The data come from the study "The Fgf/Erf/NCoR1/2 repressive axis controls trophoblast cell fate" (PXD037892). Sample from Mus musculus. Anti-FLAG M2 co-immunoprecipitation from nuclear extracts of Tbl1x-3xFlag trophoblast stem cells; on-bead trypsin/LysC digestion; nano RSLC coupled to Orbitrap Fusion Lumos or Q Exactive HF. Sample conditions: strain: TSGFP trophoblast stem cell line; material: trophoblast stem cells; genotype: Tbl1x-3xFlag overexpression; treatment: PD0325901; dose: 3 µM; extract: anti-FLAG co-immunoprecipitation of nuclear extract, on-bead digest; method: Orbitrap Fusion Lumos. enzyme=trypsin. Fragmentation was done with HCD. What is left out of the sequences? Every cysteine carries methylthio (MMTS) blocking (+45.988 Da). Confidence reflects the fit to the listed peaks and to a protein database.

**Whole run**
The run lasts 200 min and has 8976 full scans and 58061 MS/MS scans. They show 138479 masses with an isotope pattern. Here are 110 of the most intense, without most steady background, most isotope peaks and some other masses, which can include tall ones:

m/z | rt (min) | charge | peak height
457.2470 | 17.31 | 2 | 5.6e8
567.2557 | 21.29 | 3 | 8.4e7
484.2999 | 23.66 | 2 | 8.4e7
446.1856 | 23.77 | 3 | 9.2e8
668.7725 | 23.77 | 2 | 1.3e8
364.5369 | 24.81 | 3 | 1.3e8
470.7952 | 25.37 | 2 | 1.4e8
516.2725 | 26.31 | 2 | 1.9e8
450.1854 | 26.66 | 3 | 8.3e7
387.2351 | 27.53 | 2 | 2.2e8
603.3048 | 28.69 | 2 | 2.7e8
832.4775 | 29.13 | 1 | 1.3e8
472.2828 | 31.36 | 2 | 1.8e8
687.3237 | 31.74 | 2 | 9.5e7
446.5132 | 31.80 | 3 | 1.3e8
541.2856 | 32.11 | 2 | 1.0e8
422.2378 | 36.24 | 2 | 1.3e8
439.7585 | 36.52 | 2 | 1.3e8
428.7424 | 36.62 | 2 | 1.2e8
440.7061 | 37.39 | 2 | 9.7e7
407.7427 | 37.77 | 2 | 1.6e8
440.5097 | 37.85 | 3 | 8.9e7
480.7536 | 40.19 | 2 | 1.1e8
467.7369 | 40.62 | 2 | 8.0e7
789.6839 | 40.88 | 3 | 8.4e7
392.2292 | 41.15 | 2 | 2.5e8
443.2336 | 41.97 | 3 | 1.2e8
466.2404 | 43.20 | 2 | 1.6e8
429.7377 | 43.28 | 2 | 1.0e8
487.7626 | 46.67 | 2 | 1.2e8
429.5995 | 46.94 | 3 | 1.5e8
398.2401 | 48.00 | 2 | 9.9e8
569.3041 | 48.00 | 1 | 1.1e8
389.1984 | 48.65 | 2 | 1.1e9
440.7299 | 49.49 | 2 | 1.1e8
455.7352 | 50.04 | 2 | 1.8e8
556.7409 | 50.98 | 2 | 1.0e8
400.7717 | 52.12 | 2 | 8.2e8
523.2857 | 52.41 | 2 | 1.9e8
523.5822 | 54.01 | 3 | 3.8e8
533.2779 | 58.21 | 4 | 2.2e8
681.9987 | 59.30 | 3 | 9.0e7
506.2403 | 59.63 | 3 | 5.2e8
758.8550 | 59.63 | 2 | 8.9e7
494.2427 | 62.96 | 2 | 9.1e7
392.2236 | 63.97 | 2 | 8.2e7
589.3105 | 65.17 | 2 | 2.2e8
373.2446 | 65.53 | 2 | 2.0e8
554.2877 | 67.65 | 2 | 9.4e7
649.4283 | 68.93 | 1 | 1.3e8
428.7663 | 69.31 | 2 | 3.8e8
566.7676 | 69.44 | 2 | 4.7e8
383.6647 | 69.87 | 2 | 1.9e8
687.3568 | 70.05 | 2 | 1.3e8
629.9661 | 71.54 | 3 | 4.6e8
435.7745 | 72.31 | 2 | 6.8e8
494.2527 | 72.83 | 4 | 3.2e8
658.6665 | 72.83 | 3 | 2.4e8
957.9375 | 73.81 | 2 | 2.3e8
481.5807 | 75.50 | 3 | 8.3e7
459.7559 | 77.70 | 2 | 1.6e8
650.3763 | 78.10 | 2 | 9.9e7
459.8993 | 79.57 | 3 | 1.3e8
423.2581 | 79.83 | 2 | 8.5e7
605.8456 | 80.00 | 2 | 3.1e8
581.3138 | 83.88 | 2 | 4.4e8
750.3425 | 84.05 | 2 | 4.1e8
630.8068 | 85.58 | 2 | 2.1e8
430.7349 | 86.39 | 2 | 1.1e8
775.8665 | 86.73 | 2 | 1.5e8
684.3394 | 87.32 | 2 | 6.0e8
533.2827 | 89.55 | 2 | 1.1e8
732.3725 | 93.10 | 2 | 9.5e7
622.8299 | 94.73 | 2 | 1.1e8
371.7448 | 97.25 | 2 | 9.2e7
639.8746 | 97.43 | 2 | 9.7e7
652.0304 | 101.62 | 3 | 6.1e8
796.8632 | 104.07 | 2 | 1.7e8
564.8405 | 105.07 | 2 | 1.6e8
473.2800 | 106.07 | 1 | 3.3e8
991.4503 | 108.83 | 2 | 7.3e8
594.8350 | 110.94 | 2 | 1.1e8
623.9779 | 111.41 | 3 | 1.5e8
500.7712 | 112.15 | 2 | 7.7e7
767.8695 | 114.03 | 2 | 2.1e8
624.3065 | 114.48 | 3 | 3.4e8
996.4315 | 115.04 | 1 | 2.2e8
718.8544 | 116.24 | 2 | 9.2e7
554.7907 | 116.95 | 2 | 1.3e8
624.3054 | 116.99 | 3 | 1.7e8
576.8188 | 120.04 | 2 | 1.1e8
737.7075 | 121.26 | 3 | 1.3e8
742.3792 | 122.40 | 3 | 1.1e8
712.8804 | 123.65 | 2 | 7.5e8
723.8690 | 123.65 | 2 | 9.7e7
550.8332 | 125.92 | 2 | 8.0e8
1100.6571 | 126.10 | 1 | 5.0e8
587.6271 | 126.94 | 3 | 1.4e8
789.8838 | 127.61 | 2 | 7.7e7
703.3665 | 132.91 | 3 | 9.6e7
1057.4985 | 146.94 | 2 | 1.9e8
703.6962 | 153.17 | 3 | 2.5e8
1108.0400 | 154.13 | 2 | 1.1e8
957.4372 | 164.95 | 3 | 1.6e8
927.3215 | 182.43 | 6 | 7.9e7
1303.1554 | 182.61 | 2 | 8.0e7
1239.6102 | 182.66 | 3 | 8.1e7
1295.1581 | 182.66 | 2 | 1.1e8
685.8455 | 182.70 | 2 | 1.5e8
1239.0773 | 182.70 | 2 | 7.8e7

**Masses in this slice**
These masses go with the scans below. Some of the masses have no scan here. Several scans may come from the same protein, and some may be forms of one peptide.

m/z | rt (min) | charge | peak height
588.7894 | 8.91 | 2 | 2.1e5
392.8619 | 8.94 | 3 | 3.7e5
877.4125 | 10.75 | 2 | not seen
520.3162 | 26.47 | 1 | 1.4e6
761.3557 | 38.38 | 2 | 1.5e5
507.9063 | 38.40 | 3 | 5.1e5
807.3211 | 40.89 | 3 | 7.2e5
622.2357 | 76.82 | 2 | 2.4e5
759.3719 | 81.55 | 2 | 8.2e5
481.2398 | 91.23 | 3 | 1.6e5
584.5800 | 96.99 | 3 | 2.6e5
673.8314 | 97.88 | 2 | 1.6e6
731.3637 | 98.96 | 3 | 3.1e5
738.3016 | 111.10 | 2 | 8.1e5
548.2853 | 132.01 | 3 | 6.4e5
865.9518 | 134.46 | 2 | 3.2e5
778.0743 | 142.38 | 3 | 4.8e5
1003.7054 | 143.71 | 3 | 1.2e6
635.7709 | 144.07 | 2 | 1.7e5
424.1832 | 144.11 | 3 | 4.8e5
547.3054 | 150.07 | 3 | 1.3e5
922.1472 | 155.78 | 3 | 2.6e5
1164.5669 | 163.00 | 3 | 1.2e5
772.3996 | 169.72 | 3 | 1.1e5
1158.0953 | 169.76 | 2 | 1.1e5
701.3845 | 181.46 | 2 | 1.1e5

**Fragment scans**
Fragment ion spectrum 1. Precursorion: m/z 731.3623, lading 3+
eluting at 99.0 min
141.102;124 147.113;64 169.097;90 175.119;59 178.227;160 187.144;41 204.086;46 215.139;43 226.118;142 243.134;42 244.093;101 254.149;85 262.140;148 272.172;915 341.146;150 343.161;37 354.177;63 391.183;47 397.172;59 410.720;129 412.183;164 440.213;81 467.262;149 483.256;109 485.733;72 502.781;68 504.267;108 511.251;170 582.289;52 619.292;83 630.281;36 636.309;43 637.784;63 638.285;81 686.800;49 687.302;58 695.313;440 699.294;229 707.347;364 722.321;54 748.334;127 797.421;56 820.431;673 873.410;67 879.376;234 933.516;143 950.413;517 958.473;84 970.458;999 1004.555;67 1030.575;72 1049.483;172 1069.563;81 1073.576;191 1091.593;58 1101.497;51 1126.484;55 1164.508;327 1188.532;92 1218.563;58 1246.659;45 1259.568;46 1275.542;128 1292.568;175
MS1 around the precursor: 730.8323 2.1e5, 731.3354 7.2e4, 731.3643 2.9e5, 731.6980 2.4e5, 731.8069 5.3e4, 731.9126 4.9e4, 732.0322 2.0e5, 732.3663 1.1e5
Leading candidate: VHAQEAAIIASMPGAQETDPR
Probability: 99%
Ions assigned: 175.119 is y1 | 226.118 is internal PGA | 272.172 is y2 | 354.177 is b7 2+ | 410.720 is b8 2+ | 467.262 is b9 2+ | 485.733 is y9 2+ | 502.781 is b10 2+ | 636.309 is b6 | 707.347 is b7 | 820.431 is b8 | 873.410 is y8 | 933.516 is b9 | 970.458 is y9 | 1004.555 is b10 | 1073.576 is b11-H2O | 1091.593 is b11 | 1101.497 is y10 | 1188.532 is y11 | 1259.568 is y12
Probably mixed in: APQDVAMEDLEDK (2+), giving 147.113 is y1 | 169.097 is b2 | 262.140 is y2 | 391.183 is y3 | 412.183 is b4 | 504.267 is y4 | 511.251 is b5 | 582.289 is b6 | 619.292 is y5 | 748.334 is y6 | 879.376 is y7 | 950.413 is y8 | 1049.483 is y9 | 1164.508 is y10 | 1292.568 is y11

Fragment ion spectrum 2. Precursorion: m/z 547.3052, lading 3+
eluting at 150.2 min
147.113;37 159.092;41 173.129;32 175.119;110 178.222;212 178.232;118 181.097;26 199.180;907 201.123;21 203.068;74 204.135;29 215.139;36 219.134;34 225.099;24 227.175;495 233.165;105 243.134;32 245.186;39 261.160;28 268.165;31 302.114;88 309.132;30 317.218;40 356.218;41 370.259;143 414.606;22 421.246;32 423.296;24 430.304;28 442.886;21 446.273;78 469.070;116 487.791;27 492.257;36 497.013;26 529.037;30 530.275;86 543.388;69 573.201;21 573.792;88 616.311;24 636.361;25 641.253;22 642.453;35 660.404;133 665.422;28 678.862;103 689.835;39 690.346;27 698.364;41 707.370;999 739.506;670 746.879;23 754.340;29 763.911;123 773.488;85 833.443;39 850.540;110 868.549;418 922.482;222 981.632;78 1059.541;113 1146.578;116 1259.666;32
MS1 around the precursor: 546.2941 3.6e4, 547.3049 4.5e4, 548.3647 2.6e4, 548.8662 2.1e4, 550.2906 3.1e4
Leading candidate: LIGPLSHCILTSALR
Probability: 99%
Ions assigned: 173.129 is internal LS-CO | 175.119 is y1 | 199.180 is a2 | 201.123 is internal LS | 215.139 is internal LT | 225.099 is internal SH | 227.175 is b2 | 268.165 is internal IGP | 446.273 is y4 | 530.275 is y9 2+ | 573.792 is y10 2+ | 660.404 is y6 | 678.862 is y12 2+ | 698.364 is y13-H2O 2+ | 707.370 is y13 2+ | 763.911 is y14 2+ | 773.488 is y7 | 922.482 is y8 | 1059.541 is y9 | 1146.578 is y10 | 1259.666 is y11
Probably mixed in: LLEPVLLLGK (2+), giving 147.113 is y1 | 204.135 is y2 | 317.218 is y3 | 356.218 is b3 | 430.304 is y4 | 543.388 is y5 | 642.453 is y6 | 665.422 is b6 | 739.506 is y7 | 868.549 is y8 | 981.632 is y9

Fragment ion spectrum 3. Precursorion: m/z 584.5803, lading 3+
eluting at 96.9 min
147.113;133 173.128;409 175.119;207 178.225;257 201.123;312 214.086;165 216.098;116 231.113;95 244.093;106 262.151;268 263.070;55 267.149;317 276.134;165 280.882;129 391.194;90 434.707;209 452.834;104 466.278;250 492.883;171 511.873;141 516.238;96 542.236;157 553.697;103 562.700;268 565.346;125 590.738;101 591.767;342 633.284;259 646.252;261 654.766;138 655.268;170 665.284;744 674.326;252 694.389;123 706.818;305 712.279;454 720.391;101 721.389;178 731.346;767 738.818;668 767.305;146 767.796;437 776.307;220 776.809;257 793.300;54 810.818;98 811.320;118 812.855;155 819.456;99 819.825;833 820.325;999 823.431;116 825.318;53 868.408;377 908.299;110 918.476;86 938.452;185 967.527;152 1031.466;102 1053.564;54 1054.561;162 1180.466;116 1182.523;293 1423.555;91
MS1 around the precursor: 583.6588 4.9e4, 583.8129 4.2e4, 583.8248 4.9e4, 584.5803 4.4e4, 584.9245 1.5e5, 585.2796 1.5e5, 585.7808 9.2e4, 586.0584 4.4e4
Leading candidate: LSQDQCYHGPWESR
Probability: 99%
Ions assigned: 173.128 is a2 | 175.119 is y1 | 201.123 is b2 | 216.098 is internal SQ | 244.093 is internal QD | 262.151 is y2 | 391.194 is y3 | 434.707 is y7 2+ | 516.238 is y8 2+ | 590.738 is y9 2+ | 646.252 is y10-NH3 2+ | 654.766 is y10 2+ | 655.268 is y10 2+ M+1 | 674.326 is y5 | 712.279 is y11 2+ | 731.346 is y6 | 767.305 is y12-H2O 2+ | 767.796 is y12-NH3 2+ | 776.307 is y12 2+ | 776.809 is y12 2+ M+1 | 810.818 is y13-H2O 2+ | 811.320 is y13-H2O 2+ M+1 | 819.825 is y13 2+ | 820.325 is y13 2+ M+1 | 868.408 is y7 | 1031.466 is y8 | 1180.466 is y9 | 1423.555 is y11

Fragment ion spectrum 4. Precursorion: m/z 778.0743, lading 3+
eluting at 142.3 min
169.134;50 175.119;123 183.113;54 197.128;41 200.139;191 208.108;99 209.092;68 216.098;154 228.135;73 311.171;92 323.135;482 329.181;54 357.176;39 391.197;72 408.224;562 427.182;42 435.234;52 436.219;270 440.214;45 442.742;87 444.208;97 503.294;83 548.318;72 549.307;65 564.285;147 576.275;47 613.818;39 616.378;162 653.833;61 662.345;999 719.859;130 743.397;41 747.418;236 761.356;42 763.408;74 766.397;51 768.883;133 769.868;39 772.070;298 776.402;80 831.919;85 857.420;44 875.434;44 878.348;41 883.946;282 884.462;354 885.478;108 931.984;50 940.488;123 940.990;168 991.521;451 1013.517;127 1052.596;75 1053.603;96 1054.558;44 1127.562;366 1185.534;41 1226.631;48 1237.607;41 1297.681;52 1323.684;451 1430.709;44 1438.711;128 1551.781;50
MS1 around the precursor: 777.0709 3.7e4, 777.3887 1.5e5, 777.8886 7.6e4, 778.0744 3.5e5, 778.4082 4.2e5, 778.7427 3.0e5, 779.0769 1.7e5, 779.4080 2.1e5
Leading candidate: QPNIISQLDPVNEHMLNTIR
Probability: 99%
Ions assigned: 169.134 is internal PV-CO | 175.119 is y1 | 197.128 is internal PV | 200.139 is internal NI-CO | 208.108 is b2-H2O | 209.092 is b2-NH3 | 216.098 is internal SQ | 228.135 is internal NI | 311.171 is internal PVN | 323.135 is b3-NH3 | 329.181 is internal ISQ | 357.176 is internal QLD | 435.234 is b4-H2O | 436.219 is b4-NH3 | 440.214 is internal PVNE | 442.742 is y7 2+ | 444.208 is internal SQLD | 503.294 is y4 | 548.318 is b5-H2O | 549.307 is b5-NH3 | 564.285 is y9 2+ | 613.818 is y10 2+ | 616.378 is y5 | 653.833 is y11-NH3 2+ | 662.345 is y11 2+ | 719.859 is y12 2+ | 747.418 is y6 | 763.408 is b7-H2O | 772.070 is precursor-H2O 3+ | 776.402 is y13 2+ | 831.919 is y14-NH3 2+ | 875.434 is y15-NH3 2+ | 883.946 is y15 2+ | 931.984 is y16-NH3 2+ | 940.488 is y16 2+ | 940.990 is y16 2+ M+1 | 991.521 is b9-H2O | 1013.517 is y8 | 1127.562 is y9 | 1226.631 is y10 | 1323.684 is y11 | 1438.711 is y12 | 1551.781 is y13

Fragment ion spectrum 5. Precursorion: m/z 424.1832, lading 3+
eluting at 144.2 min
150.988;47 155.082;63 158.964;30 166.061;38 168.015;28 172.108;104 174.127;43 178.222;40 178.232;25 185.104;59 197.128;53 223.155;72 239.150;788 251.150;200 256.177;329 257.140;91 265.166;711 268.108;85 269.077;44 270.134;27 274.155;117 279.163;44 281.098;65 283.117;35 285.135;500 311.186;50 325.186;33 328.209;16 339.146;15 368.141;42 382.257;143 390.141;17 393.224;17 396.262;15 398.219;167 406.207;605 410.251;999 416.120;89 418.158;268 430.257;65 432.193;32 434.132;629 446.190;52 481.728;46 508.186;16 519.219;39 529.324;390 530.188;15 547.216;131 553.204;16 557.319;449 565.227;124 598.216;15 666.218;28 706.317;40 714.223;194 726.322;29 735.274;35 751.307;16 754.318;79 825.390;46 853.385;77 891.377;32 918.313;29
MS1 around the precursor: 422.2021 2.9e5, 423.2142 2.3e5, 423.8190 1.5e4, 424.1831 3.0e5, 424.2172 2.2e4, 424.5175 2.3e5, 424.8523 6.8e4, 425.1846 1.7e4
Leading candidate: VRPGFCFHLC
Probability: 99%
Ions assigned: 155.082 is internal PG | 168.015 is y1 | 223.155 is internal HL-CO | 239.150 is b2-NH3 | 251.150 is internal HL | 256.177 is b2 | 257.140 is internal FH-CO | 279.163 is b5 2+ | 281.098 is y2 | 283.117 is y4 2+ | 285.135 is internal FH | 382.257 is a4 | 393.224 is b4-NH3 | 398.219 is internal FHL | 410.251 is b4 | 418.158 is y3 | 434.132 is internal CFH | 508.186 is y8 2+ | 529.324 is a5 | 547.216 is y4-H2O | 557.319 is b5 | 565.227 is y4 | 598.216 is internal PGFCF | 706.317 is b6 | 714.223 is y5 | 735.274 is internal PGFCFH | 825.390 is a7 | 853.385 is b7 | 918.313 is y7

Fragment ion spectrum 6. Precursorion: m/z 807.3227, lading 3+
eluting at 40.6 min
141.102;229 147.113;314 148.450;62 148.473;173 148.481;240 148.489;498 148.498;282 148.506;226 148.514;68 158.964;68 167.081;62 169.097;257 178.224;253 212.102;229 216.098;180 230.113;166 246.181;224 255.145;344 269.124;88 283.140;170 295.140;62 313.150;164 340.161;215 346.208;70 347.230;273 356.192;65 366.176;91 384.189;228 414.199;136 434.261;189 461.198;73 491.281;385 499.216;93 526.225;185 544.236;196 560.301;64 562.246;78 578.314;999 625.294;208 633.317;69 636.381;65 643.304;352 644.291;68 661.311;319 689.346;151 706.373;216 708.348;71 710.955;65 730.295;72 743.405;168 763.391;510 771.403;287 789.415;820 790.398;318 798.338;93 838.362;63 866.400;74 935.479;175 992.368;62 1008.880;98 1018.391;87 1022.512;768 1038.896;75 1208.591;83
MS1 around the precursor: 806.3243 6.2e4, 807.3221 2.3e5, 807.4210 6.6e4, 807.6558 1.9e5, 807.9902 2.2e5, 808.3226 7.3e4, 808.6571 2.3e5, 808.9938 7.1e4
Leading candidate: unknown

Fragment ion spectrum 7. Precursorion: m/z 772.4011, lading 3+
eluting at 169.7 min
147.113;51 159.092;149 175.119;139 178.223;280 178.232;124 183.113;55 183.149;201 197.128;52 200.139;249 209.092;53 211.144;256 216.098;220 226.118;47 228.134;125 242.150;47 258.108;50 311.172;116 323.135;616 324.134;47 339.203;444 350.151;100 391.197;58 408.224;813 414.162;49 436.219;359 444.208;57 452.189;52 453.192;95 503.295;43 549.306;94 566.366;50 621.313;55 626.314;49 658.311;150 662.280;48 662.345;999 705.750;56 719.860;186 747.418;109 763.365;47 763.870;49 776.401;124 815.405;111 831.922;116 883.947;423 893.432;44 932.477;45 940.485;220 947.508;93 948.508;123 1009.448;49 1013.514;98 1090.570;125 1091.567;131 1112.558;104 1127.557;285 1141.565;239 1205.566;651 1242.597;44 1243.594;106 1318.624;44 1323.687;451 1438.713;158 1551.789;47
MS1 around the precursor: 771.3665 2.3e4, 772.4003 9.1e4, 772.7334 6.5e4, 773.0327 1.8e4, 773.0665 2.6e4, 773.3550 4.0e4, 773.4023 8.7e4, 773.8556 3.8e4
Compared with scan 4, this peptide measures about 17.02 Da lighter. Shared peaks include scan 4's y11, y11 2+, y12, y12 2+, y13, y13 2+, y15 2+ and y16 2+.
Leading candidate: [Gln->pyro-Glu]-QPNIISQLDPVNEHMLNTIR
Probability: 99%
Ions assigned: 175.119 is y1 | 197.128 is internal PV | 200.139 is internal NI-CO | 209.092 is b2 | 216.098 is internal SQ | 228.134 is internal NI | 242.150 is internal QL | 311.172 is internal PVN | 323.135 is b3 | 408.224 is a4 | 436.219 is b4 | 444.208 is internal SQLD | 503.295 is y4 | 549.306 is b5 | 662.345 is y11 2+ | 719.860 is y12 2+ | 747.418 is y6 | 776.401 is y13 2+ | 831.922 is y14-NH3 2+ | 883.947 is y15 2+ | 940.485 is y16 2+ | 1013.514 is y8 | 1127.557 is y9 | 1323.687 is y11 | 1438.713 is y12 | 1551.789 is y13

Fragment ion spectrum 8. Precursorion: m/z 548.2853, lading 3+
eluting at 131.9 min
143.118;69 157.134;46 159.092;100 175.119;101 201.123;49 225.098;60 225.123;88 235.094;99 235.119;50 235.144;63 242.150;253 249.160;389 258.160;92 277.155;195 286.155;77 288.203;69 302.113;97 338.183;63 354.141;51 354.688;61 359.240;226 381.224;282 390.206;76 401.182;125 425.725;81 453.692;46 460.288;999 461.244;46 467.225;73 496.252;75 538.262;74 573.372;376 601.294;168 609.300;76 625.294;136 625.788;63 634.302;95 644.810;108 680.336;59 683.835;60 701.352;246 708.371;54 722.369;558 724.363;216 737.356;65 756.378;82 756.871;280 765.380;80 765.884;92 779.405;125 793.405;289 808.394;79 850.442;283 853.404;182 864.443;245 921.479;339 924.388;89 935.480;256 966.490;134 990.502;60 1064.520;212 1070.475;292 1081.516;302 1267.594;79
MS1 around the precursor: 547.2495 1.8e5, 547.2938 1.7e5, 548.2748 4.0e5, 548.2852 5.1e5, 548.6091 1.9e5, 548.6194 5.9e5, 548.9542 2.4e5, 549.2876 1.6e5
Leading candidate: LQISHEAAACITALR
Probability: 99%
Ions assigned: 175.119 is y1 | 201.123 is internal IS | 225.098 is internal SH | 225.123 is b2-NH3 | 242.150 is b2 | 288.203 is y2 | 338.183 is internal ISH | 354.141 is internal SHE | 354.688 is b6 2+ | 359.240 is y3 | 390.206 is b7 2+ | 425.725 is b8 2+ | 460.288 is y4 | 461.244 is b9 2+ | 467.225 is internal ISHE | 573.372 is y5 | 601.294 is y11 2+ | 644.810 is y12 2+ | 701.352 is y13 2+ | 708.371 is b6 | 722.369 is y6 | 756.378 is y14-H2O 2+ | 756.871 is y14-NH3 2+ | 765.380 is y14 2+ | 765.884 is y14 2+ M+1 | 779.405 is b7 | 793.405 is y7 | 850.442 is b8 | 864.443 is y8 | 921.479 is b9 | 935.480 is y9 | 1064.520 is y10 | 1070.475 is b10

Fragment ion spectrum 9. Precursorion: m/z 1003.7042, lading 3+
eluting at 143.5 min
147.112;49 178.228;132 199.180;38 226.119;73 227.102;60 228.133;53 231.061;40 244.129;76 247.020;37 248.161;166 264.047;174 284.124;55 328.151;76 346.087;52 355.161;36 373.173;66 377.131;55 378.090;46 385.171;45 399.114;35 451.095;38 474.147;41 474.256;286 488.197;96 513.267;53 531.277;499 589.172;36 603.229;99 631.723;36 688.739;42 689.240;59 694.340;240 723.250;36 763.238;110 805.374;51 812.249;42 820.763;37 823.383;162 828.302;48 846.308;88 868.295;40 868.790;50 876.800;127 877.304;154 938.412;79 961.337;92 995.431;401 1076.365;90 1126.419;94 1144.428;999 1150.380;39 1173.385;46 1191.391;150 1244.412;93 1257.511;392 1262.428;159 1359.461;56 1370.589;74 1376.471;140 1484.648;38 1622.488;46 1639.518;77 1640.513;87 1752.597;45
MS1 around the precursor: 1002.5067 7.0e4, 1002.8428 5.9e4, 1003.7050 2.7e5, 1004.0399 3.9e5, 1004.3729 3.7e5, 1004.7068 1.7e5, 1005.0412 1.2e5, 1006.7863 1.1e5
Leading candidate: DKEDDGGEDDDANCNLICGDEYGPETK
Probability: 99%
Ions assigned: 147.112 is y1 | 226.119 is b2-H2O | 227.102 is b2-NH3 | 228.133 is internal NL | 231.061 is internal DD | 244.129 is b2 | 248.161 is y2 | 264.047 is internal NC | 284.124 is internal GPE | 328.151 is internal PET | 346.087 is internal DDD | 355.161 is b3-H2O | 373.173 is b3 | 377.131 is internal CNL | 378.090 is internal NCN | 385.171 is internal GPET | 451.095 is internal CGDE | 474.256 is y4 | 488.197 is b4 | 513.267 is y5-H2O | 531.277 is y5 | 603.229 is b5 | 631.723 is b12 2+ | 688.739 is b13 2+ | 689.240 is b13 2+ M+1 | 694.340 is y6 | 763.238 is b14 2+ | 805.374 is y7-H2O | 823.383 is y7 | 828.302 is b8-H2O | 846.308 is b8 | 868.295 is b16-NH3 2+ | 868.790 is b16-NH3 2+ M+1 | 876.800 is b16 2+ | 877.304 is b16 2+ M+1 | 938.412 is y8 | 961.337 is b9 | 995.431 is y9 | 1076.365 is b10 | 1126.419 is y10-H2O | 1144.428 is y10 | 1173.385 is b11-H2O | 1191.391 is b11 | 1244.412 is b12-H2O | 1257.511 is y11 | 1262.428 is b12 | 1370.589 is y12 | 1376.471 is b13 | 1484.648 is y13 | 1622.488 is b15-NH3 | 1639.518 is b15 | 1640.513 is b15 M+1 | 1752.597 is b16

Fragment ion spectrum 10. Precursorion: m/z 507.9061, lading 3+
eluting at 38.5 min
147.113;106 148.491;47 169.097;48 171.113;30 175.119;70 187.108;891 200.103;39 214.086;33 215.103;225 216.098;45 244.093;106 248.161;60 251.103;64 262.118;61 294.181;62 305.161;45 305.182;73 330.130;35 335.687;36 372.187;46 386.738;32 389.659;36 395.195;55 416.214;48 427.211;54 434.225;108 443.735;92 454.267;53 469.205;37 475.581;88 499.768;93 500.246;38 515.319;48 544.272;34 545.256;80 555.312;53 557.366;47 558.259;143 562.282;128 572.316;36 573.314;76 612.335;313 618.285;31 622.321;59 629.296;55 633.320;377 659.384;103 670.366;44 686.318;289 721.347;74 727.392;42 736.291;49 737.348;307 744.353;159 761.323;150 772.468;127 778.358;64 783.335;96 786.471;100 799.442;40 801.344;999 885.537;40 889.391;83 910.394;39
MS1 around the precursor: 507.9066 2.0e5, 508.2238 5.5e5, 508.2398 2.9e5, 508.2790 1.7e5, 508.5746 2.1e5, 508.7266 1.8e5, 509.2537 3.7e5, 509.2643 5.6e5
Leading candidate: KPEVTGCQAQEGTK
Probability: 99%
Ions assigned: 147.113 is y1 | 169.097 is b3-H2O 2+ | 248.161 is y2 | 305.182 is y3 | 372.187 is y7-H2O 2+ | 416.214 is y4-H2O | 434.225 is y4 | 454.267 is b4 | 544.272 is y5-H2O | 545.256 is y5-NH3 | 555.312 is b5 | 562.282 is y5 | 612.335 is b6 | 633.320 is y6 | 744.353 is y7-NH3 | 889.391 is b8
Probably mixed in: DVDGAYM[Oxidation]TK (2+), giving 215.103 is b2 | 330.130 is b3 | 395.195 is y3 | 558.259 is y4 | 629.296 is y5 | 686.318 is y6 | 801.344 is y7

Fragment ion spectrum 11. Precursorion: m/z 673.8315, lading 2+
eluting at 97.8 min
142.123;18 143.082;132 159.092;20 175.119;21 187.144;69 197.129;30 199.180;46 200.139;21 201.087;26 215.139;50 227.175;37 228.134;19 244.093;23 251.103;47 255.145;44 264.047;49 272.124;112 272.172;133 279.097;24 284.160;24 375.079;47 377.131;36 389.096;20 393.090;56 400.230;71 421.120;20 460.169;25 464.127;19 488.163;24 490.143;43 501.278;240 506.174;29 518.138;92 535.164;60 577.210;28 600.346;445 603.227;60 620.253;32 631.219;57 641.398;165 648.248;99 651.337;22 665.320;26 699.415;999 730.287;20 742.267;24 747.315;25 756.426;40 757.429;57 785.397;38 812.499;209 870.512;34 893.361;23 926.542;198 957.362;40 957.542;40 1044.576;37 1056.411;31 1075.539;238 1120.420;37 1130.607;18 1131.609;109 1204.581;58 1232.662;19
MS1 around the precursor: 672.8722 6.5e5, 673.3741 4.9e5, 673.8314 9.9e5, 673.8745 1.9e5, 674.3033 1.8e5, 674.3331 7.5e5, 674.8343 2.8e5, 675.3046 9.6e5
Leading candidate: AAECNIVVTQPR
Probability: 99%
Ions assigned: 143.082 is b2 | 175.119 is y1 | 200.139 is internal NI-CO | 201.087 is internal AE | 228.134 is internal NI | 255.145 is y2-NH3 | 264.047 is internal CN | 272.124 is b3 | 272.172 is y2 | 375.079 is internal ECN-H2O | 377.131 is internal CNI | 393.090 is internal ECN | 400.230 is y3 | 421.120 is b4 | 464.127 is internal AECN | 501.278 is y4 | 506.174 is internal ECNI | 518.138 is b5-NH3 | 535.164 is b5 | 600.346 is y5 | 620.253 is a6 | 631.219 is b6-NH3 | 648.248 is b6 | 665.320 is precursor-NH3 2+ | 699.415 is y6 | 730.287 is b7-NH3 | 747.315 is b7 | 812.499 is y7 | 926.542 is y8 | 1075.539 is y9 | 1204.581 is y10

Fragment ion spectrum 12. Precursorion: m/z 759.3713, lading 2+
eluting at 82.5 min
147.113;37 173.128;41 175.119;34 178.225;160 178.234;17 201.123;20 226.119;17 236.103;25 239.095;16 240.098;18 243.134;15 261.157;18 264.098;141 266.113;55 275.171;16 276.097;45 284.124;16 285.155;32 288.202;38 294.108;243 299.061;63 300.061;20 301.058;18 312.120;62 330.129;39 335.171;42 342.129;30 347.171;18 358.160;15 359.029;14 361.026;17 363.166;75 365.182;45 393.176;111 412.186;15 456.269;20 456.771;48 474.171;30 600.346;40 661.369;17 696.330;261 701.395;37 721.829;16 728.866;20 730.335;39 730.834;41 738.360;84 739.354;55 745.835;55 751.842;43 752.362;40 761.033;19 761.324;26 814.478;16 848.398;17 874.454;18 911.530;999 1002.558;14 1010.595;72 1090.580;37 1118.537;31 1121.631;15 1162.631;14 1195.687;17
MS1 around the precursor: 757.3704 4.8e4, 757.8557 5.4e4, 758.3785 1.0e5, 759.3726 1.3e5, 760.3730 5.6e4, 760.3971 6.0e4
Leading candidate: no confident match

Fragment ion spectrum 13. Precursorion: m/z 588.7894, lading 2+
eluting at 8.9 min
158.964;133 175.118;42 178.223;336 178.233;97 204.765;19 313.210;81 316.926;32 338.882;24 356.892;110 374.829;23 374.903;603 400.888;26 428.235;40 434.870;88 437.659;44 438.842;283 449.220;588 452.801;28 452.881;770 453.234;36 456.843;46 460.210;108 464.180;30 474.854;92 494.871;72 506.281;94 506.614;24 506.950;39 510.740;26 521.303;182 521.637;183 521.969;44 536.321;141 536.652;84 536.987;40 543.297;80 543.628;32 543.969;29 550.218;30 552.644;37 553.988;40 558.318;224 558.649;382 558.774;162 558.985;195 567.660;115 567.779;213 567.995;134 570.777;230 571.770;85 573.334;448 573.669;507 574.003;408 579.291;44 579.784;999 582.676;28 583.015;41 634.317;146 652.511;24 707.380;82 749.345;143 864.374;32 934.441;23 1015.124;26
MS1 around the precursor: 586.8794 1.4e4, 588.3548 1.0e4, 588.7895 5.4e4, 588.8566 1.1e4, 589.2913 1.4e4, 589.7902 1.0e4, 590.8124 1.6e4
Leading candidate: RRDDGESVSR
Probability: 98%
Ions assigned: 175.118 is y1 | 313.210 is b2 | 428.235 is b3 | 449.220 is b8-H2O 2+ | 510.740 is y9 2+ | 579.784 is precursor-H2O 2+ | 634.317 is y6 | 749.345 is y7 | 864.374 is y8

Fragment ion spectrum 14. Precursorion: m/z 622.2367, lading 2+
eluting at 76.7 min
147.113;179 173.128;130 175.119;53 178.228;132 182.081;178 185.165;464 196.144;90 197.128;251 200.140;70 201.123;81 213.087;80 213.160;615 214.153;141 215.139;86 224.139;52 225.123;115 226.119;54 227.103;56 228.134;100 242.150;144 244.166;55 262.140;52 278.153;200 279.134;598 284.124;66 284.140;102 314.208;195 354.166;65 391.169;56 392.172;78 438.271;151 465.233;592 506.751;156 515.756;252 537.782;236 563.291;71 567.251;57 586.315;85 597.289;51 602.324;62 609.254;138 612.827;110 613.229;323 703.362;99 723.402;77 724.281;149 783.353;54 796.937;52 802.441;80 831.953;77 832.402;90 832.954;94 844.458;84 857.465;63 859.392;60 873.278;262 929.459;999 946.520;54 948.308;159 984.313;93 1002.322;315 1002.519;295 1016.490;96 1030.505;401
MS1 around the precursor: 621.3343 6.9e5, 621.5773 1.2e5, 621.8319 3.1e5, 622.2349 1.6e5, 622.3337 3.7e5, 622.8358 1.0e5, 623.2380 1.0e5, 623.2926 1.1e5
Leading candidate: QIECDSEDMK
Probability: 99%
Ions assigned: 147.113 is y1 | 214.153 is a2 | 224.139 is b2-H2O | 225.123 is b2-NH3 | 242.150 is b2 | 278.153 is y2 | 354.166 is b3-NH3 | 609.254 is y5 | 613.229 is precursor-H2O 2+ | 724.281 is y6 | 873.278 is y7 | 948.308 is b8-H2O | 984.313 is y8-H2O | 1002.322 is y8
Probably mixed in: VLTPEEQLADK (2+), giving 213.160 is b2 | 262.140 is y2 | 314.208 is b3 | 703.362 is y6 | 832.402 is y7 | 929.459 is y8 | 1030.505 is y9

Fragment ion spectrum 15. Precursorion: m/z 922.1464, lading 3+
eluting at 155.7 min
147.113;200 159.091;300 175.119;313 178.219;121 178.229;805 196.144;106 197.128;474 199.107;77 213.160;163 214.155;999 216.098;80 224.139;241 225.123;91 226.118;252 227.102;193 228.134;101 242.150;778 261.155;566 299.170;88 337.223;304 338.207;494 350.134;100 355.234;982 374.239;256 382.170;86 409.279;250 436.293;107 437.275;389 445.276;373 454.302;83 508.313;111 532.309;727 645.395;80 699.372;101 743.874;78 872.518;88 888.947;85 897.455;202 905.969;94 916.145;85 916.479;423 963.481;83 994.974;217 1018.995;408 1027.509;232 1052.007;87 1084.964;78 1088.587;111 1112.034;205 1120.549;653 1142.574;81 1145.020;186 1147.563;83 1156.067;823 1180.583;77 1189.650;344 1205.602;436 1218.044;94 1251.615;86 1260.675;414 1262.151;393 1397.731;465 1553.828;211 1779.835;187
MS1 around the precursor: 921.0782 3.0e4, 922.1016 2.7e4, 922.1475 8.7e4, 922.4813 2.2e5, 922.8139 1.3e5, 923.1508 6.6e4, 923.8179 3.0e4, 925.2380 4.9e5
Leading candidate: QLLVAWQDQEGVHATTDNLISALNK
Probability: 99%
Ions assigned: 147.113 is y1 | 159.091 is Imm-W | 213.160 is internal LV | 214.155 is a2 | 224.139 is b2-H2O | 225.123 is b2-NH3 | 228.134 is internal NL | 242.150 is b2 | 261.155 is y2 | 299.170 is internal ALN | 337.223 is b3-H2O | 338.207 is b3-NH3 | 355.234 is b3 | 374.239 is y3 | 436.293 is b4-H2O | 437.275 is b4-NH3 | 445.276 is y4 | 454.302 is b4 | 508.313 is b5-NH3 | 532.309 is y5 | 645.395 is y6 | 699.372 is y13 2+ | 743.874 is b13-H2O 2+ | 872.518 is y8 | 897.455 is y17-NH3 2+ | 905.969 is y17 2+ | 916.145 is precursor-H2O 3+ | 963.481 is y18 2+ | 994.974 is b18-H2O 2+ | 1018.995 is y19-NH3 2+ | 1027.509 is y19 2+ | 1052.007 is b19-NH3 2+ | 1088.587 is y10 | 1112.034 is y20-NH3 2+ | 1120.549 is y20 2+ | 1147.563 is y21-NH3 2+ | 1156.067 is y21 2+ | 1189.650 is y11 | 1205.602 is y22 2+ | 1260.675 is y12 | 1262.151 is y23 2+ | 1397.731 is y13 | 1553.828 is y15

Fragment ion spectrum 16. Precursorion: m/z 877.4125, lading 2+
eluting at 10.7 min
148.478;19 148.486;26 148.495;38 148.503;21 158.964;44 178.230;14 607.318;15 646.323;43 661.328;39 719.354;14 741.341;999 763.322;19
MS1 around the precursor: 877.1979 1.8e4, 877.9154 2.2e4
Leading candidate: no peptide assigned

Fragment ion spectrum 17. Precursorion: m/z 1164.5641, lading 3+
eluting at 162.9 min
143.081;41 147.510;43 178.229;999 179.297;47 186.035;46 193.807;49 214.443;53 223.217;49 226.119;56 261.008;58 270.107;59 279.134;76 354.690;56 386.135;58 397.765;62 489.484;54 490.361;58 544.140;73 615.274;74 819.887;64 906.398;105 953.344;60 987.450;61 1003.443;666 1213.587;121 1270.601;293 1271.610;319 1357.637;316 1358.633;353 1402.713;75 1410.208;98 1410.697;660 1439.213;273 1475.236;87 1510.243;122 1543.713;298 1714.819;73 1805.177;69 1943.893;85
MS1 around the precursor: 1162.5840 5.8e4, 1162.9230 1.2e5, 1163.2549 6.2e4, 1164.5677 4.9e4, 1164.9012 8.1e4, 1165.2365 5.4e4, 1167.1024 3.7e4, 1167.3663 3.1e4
Leading candidate: ASEGQAAGPPIAGQEALTQ[Deamidated]GLWSGPLPGLTSHCSR
Probability: 45%
Alternative assignments: ASEGQAAGPPIAGQ[Deamidated]EALTQGLWSGPLPGLTSHCSR (confidence 30%)
Ions assigned (first sequence): 143.081 is internal AA | 226.119 is internal AGP | 270.107 is b3-H2O | 615.274 is b7 | 819.887 is y15-H2O 2+ | 906.398 is y8 | 1003.443 is y9 | 1213.587 is y11 | 1270.601 is y12 | 1271.610 is y12 M+1 | 1357.637 is y13 | 1358.633 is y13 M+1 | 1410.697 is y27 2+ | 1439.213 is y28 2+ | 1510.243 is y30 2+ | 1543.713 is y14 | 1943.893 is y18

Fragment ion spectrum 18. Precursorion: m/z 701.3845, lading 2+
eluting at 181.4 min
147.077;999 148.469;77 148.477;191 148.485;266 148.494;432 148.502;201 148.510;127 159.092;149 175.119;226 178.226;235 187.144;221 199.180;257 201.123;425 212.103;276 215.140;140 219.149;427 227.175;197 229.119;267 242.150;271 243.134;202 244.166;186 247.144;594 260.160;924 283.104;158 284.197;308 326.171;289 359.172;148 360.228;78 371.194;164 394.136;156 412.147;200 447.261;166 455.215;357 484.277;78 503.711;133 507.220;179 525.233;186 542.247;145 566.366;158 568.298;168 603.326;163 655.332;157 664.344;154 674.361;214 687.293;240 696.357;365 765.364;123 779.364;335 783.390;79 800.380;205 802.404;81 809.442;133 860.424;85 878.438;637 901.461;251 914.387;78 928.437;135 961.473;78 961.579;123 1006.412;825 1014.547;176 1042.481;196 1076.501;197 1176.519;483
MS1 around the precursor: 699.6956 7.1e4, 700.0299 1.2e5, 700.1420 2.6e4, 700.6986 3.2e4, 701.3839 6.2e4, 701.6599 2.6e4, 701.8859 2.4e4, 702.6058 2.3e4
Leading candidate: VFLSPDLELQLQ
Probability: 99%
Ions assigned: 147.077 is y1 | 219.149 is a2 | 242.150 is y2-H2O | 243.134 is y2-NH3 | 247.144 is b2 | 260.160 is y2 | 326.171 is internal PDL | 360.228 is b3 | 371.194 is y3-NH3 | 447.261 is b4 | 455.215 is internal PDLE | 484.277 is y4-NH3 | 568.298 is internal PDLEL | 696.357 is internal PDLELQ | 901.461 is b8 | 1014.547 is b9

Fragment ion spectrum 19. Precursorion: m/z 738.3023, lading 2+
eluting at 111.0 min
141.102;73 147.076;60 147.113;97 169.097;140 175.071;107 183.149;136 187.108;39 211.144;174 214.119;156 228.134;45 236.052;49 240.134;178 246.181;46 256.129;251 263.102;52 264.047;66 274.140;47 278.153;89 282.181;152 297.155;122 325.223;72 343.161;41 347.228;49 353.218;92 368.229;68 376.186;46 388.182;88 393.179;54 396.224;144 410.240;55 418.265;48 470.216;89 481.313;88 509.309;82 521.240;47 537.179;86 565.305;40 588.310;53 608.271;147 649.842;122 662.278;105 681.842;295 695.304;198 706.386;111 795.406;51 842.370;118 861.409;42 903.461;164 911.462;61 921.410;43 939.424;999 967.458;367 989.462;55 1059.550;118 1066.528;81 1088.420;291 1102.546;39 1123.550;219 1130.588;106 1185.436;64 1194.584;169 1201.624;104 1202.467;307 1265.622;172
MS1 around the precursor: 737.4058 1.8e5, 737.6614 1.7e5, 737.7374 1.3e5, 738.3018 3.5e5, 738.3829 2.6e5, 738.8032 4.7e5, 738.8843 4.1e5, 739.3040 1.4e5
Leading candidate: SSVNCPFSSQDMK
Probability: 99%
Ions assigned: 147.076 is a2 | 147.113 is y1 | 169.097 is internal SV-H2O | 175.071 is b2 | 187.108 is internal SV | 214.119 is internal VN | 236.052 is internal NC-CO | 256.129 is b3-H2O | 264.047 is internal NC | 274.140 is b3 | 278.153 is y2 | 388.182 is b4 | 393.179 is y3 | 470.216 is y8 2+ | 521.240 is y4 | 537.179 is b5 | 608.271 is y5 | 662.278 is internal PFSSQD | 695.304 is y6 | 842.370 is y7 | 921.410 is y8-H2O | 939.424 is y8 | 1088.420 is y9 | 1185.436 is y10-NH3 | 1202.467 is y10

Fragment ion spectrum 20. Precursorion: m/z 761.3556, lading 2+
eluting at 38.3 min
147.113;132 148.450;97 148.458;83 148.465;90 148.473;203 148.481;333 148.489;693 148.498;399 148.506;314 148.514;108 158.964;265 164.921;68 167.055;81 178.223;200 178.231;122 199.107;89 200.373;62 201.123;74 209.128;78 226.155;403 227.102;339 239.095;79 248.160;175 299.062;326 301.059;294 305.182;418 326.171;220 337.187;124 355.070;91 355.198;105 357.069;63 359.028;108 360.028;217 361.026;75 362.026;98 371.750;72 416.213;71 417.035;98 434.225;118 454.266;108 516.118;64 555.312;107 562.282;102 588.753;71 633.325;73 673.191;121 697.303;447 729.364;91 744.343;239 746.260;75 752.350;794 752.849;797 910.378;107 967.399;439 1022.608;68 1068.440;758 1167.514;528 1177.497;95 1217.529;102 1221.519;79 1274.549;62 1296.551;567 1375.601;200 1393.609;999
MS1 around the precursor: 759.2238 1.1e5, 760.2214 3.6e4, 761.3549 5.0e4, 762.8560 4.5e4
The same neutral mass as scan 10, at another charge and at about the same time. Recurring here: scan 10's b4, b5, y1, y2, y3, y4, y5 and y6.
Leading candidate: KPEVTGCQAQEGTK
Probability: 99%
Ions assigned: 147.113 is y1 | 199.107 is internal PE-CO | 201.123 is internal VT | 209.128 is b2-NH3 | 226.155 is b2 | 227.102 is internal PE | 248.160 is y2 | 305.182 is y3 | 326.171 is internal PEV | 337.187 is b3-H2O | 355.198 is b3 | 416.213 is y4-H2O | 434.225 is y4 | 454.266 is b4 | 555.312 is b5 | 562.282 is y5 | 633.325 is y6 | 697.303 is y13 2+ | 752.350 is precursor-H2O 2+ | 752.849 is precursor-NH3 2+ | 910.378 is y8 | 967.399 is y9 | 1068.440 is y10 | 1167.514 is y11 | 1217.529 is b11 | 1274.549 is b12 | 1296.551 is y12 | 1375.601 is b13 | 1393.609 is y13

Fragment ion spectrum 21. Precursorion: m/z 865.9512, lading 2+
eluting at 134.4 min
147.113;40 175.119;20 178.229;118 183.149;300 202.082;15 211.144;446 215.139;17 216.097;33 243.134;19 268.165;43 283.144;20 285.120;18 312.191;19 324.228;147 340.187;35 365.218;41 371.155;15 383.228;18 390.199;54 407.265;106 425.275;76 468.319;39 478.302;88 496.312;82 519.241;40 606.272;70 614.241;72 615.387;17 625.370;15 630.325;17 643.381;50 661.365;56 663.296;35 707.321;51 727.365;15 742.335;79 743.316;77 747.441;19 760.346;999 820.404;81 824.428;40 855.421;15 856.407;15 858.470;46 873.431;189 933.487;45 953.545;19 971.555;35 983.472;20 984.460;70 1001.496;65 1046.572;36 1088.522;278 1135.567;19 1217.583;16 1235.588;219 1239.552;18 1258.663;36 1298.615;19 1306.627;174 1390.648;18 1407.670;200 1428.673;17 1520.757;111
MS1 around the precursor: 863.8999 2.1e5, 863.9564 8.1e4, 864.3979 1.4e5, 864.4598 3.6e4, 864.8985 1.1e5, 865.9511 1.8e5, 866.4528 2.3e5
Leading candidate: PLLTAFSQLPGSENEK
Probability: 99%
Ions assigned: 147.113 is y1 | 183.149 is a2 | 211.144 is b2 | 215.139 is internal LT | 216.097 is internal SQ | 268.165 is internal LPG | 324.228 is b3 | 371.155 is internal PGSE | 390.199 is y3 | 407.265 is b4-H2O | 425.275 is b4 | 468.319 is a5 | 478.302 is b5-H2O | 496.312 is b5 | 519.241 is y4 | 606.272 is y5 | 614.241 is internal PGSENE | 615.387 is a6 | 625.370 is b6-H2O | 643.381 is b6 | 663.296 is y6 | 742.335 is y7-H2O | 743.316 is y7-NH3 | 760.346 is y7 | 855.421 is y8-H2O | 856.407 is y8-NH3 | 858.470 is b8 | 873.431 is y8 | 953.545 is b9-H2O | 971.555 is b9 | 983.472 is y9-H2O | 984.460 is y9-NH3 | 1001.496 is y9 | 1088.522 is y10 | 1217.583 is y11-H2O | 1235.588 is y11 | 1306.627 is y12 | 1390.648 is y13-NH3 | 1407.670 is y13 | 1520.757 is y14

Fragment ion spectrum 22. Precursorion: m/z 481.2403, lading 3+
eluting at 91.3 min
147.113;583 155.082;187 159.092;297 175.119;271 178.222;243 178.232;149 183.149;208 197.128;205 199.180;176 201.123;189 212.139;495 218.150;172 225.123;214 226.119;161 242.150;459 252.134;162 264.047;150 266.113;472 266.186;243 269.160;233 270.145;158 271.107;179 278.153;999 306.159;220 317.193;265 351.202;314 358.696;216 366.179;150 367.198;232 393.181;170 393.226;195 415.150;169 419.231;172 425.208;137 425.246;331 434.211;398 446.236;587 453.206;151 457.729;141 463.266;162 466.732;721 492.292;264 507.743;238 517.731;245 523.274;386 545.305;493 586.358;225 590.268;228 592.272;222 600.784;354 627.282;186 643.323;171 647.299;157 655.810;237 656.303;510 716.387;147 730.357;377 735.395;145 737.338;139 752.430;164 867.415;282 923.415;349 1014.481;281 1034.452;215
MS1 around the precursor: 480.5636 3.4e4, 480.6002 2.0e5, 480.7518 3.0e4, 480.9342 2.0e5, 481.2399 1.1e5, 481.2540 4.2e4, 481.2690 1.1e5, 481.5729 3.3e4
Leading candidate: LQWFHSHLDMK
Probability: 99%
Ions assigned: 147.113 is y1 | 159.092 is Imm-W | 225.123 is b2-NH3 | 242.150 is b2 | 278.153 is y2 | 366.179 is internal HLD | 393.181 is y3 | 425.208 is y7-H2O 2+ | 434.211 is y7 2+ | 453.206 is internal SHLD | 507.743 is y8 2+ | 592.272 is y9-NH3 2+ | 600.784 is y9 2+ | 643.323 is y5 | 655.810 is y10-H2O 2+ | 656.303 is y10-NH3 2+ | 730.357 is y6 | 867.415 is y7 | 1014.481 is y8

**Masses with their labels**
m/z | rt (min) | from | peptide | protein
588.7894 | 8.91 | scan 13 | RRDDGESVSR | Pop1
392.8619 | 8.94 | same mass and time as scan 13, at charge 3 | RRDDGESVSR | Pop1
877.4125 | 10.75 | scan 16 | unknown | -
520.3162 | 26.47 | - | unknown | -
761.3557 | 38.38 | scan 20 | KPEVTGCQAQEGTK | Pop1
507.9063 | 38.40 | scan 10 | KPEVTGCQAQEGTK | Pop1
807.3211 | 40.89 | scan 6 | unknown | -
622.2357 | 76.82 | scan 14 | QIECDSEDMK | Thoc1
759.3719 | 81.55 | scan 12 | unknown | -
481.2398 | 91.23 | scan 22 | LQWFHSHLDMK | Tma16
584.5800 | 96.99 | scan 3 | LSQDQCYHGPWESR | Pop1
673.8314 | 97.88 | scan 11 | AAECNIVVTQPR | Dhx9
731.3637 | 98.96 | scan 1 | VHAQEAAIIASMPGAQETDPR | Pop1
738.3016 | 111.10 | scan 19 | SSVNCPFSSQDMK | Dhx9
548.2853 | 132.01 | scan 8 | LQISHEAAACITALR | a variant or close relative of Dhx9
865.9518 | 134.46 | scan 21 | PLLTAFSQLPGSENEK | Thoc1
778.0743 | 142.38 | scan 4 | QPNIISQLDPVNEHMLNTIR | Dhx9
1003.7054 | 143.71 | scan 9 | DKEDDGGEDDDANCNLICGDEYGPETK | Dhx9
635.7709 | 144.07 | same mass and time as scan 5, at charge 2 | VRPGFCFHLC | Dhx9
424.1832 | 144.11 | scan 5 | VRPGFCFHLC | Dhx9
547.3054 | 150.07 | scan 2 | LIGPLSHCILTSALR | Pop1
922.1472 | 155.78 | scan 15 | QLLVAWQDQEGVHATTDNLISALNK | Thoc1
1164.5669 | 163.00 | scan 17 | ASEGQAAGPPIAGQEALTQ[Deamidated]GLWSGPLPGLTSHCSR (only a guess) | Pop1, if the peptide is right
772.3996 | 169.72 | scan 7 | [Gln->pyro-Glu]-QPNIISQLDPVNEHMLNTIR | Dhx9
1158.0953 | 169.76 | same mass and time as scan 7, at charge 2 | [Gln->pyro-Glu]-QPNIISQLDPVNEHMLNTIR | Dhx9
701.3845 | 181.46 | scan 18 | VFLSPDLELQLQ | Dhx9

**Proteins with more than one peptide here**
- Scans 1, 2, 3, 10, 13 and 20: 5 peptides of Processing of 1, ribonuclease P/MRP family, (S. cerevisiae) (Pop1, Q8K205). These scans cover residues 386-395, 434-448, 749-769, 796-809 and 907-920 of its 1045 residues. Scan 17 may belong here too.
- Scans 4, 5, 7, 8, 9, 11, 18 and 19: 7 peptides of ATP-dependent RNA helicase A (Dhx9, O70133) or of its close relatives.
- Scans 14, 15 and 21: 3 peptides of THO complex subunit 1 (Thoc1, Q8R3N6). These scans cover residues 32-47, 601-610 and 615-639 of its 657 residues.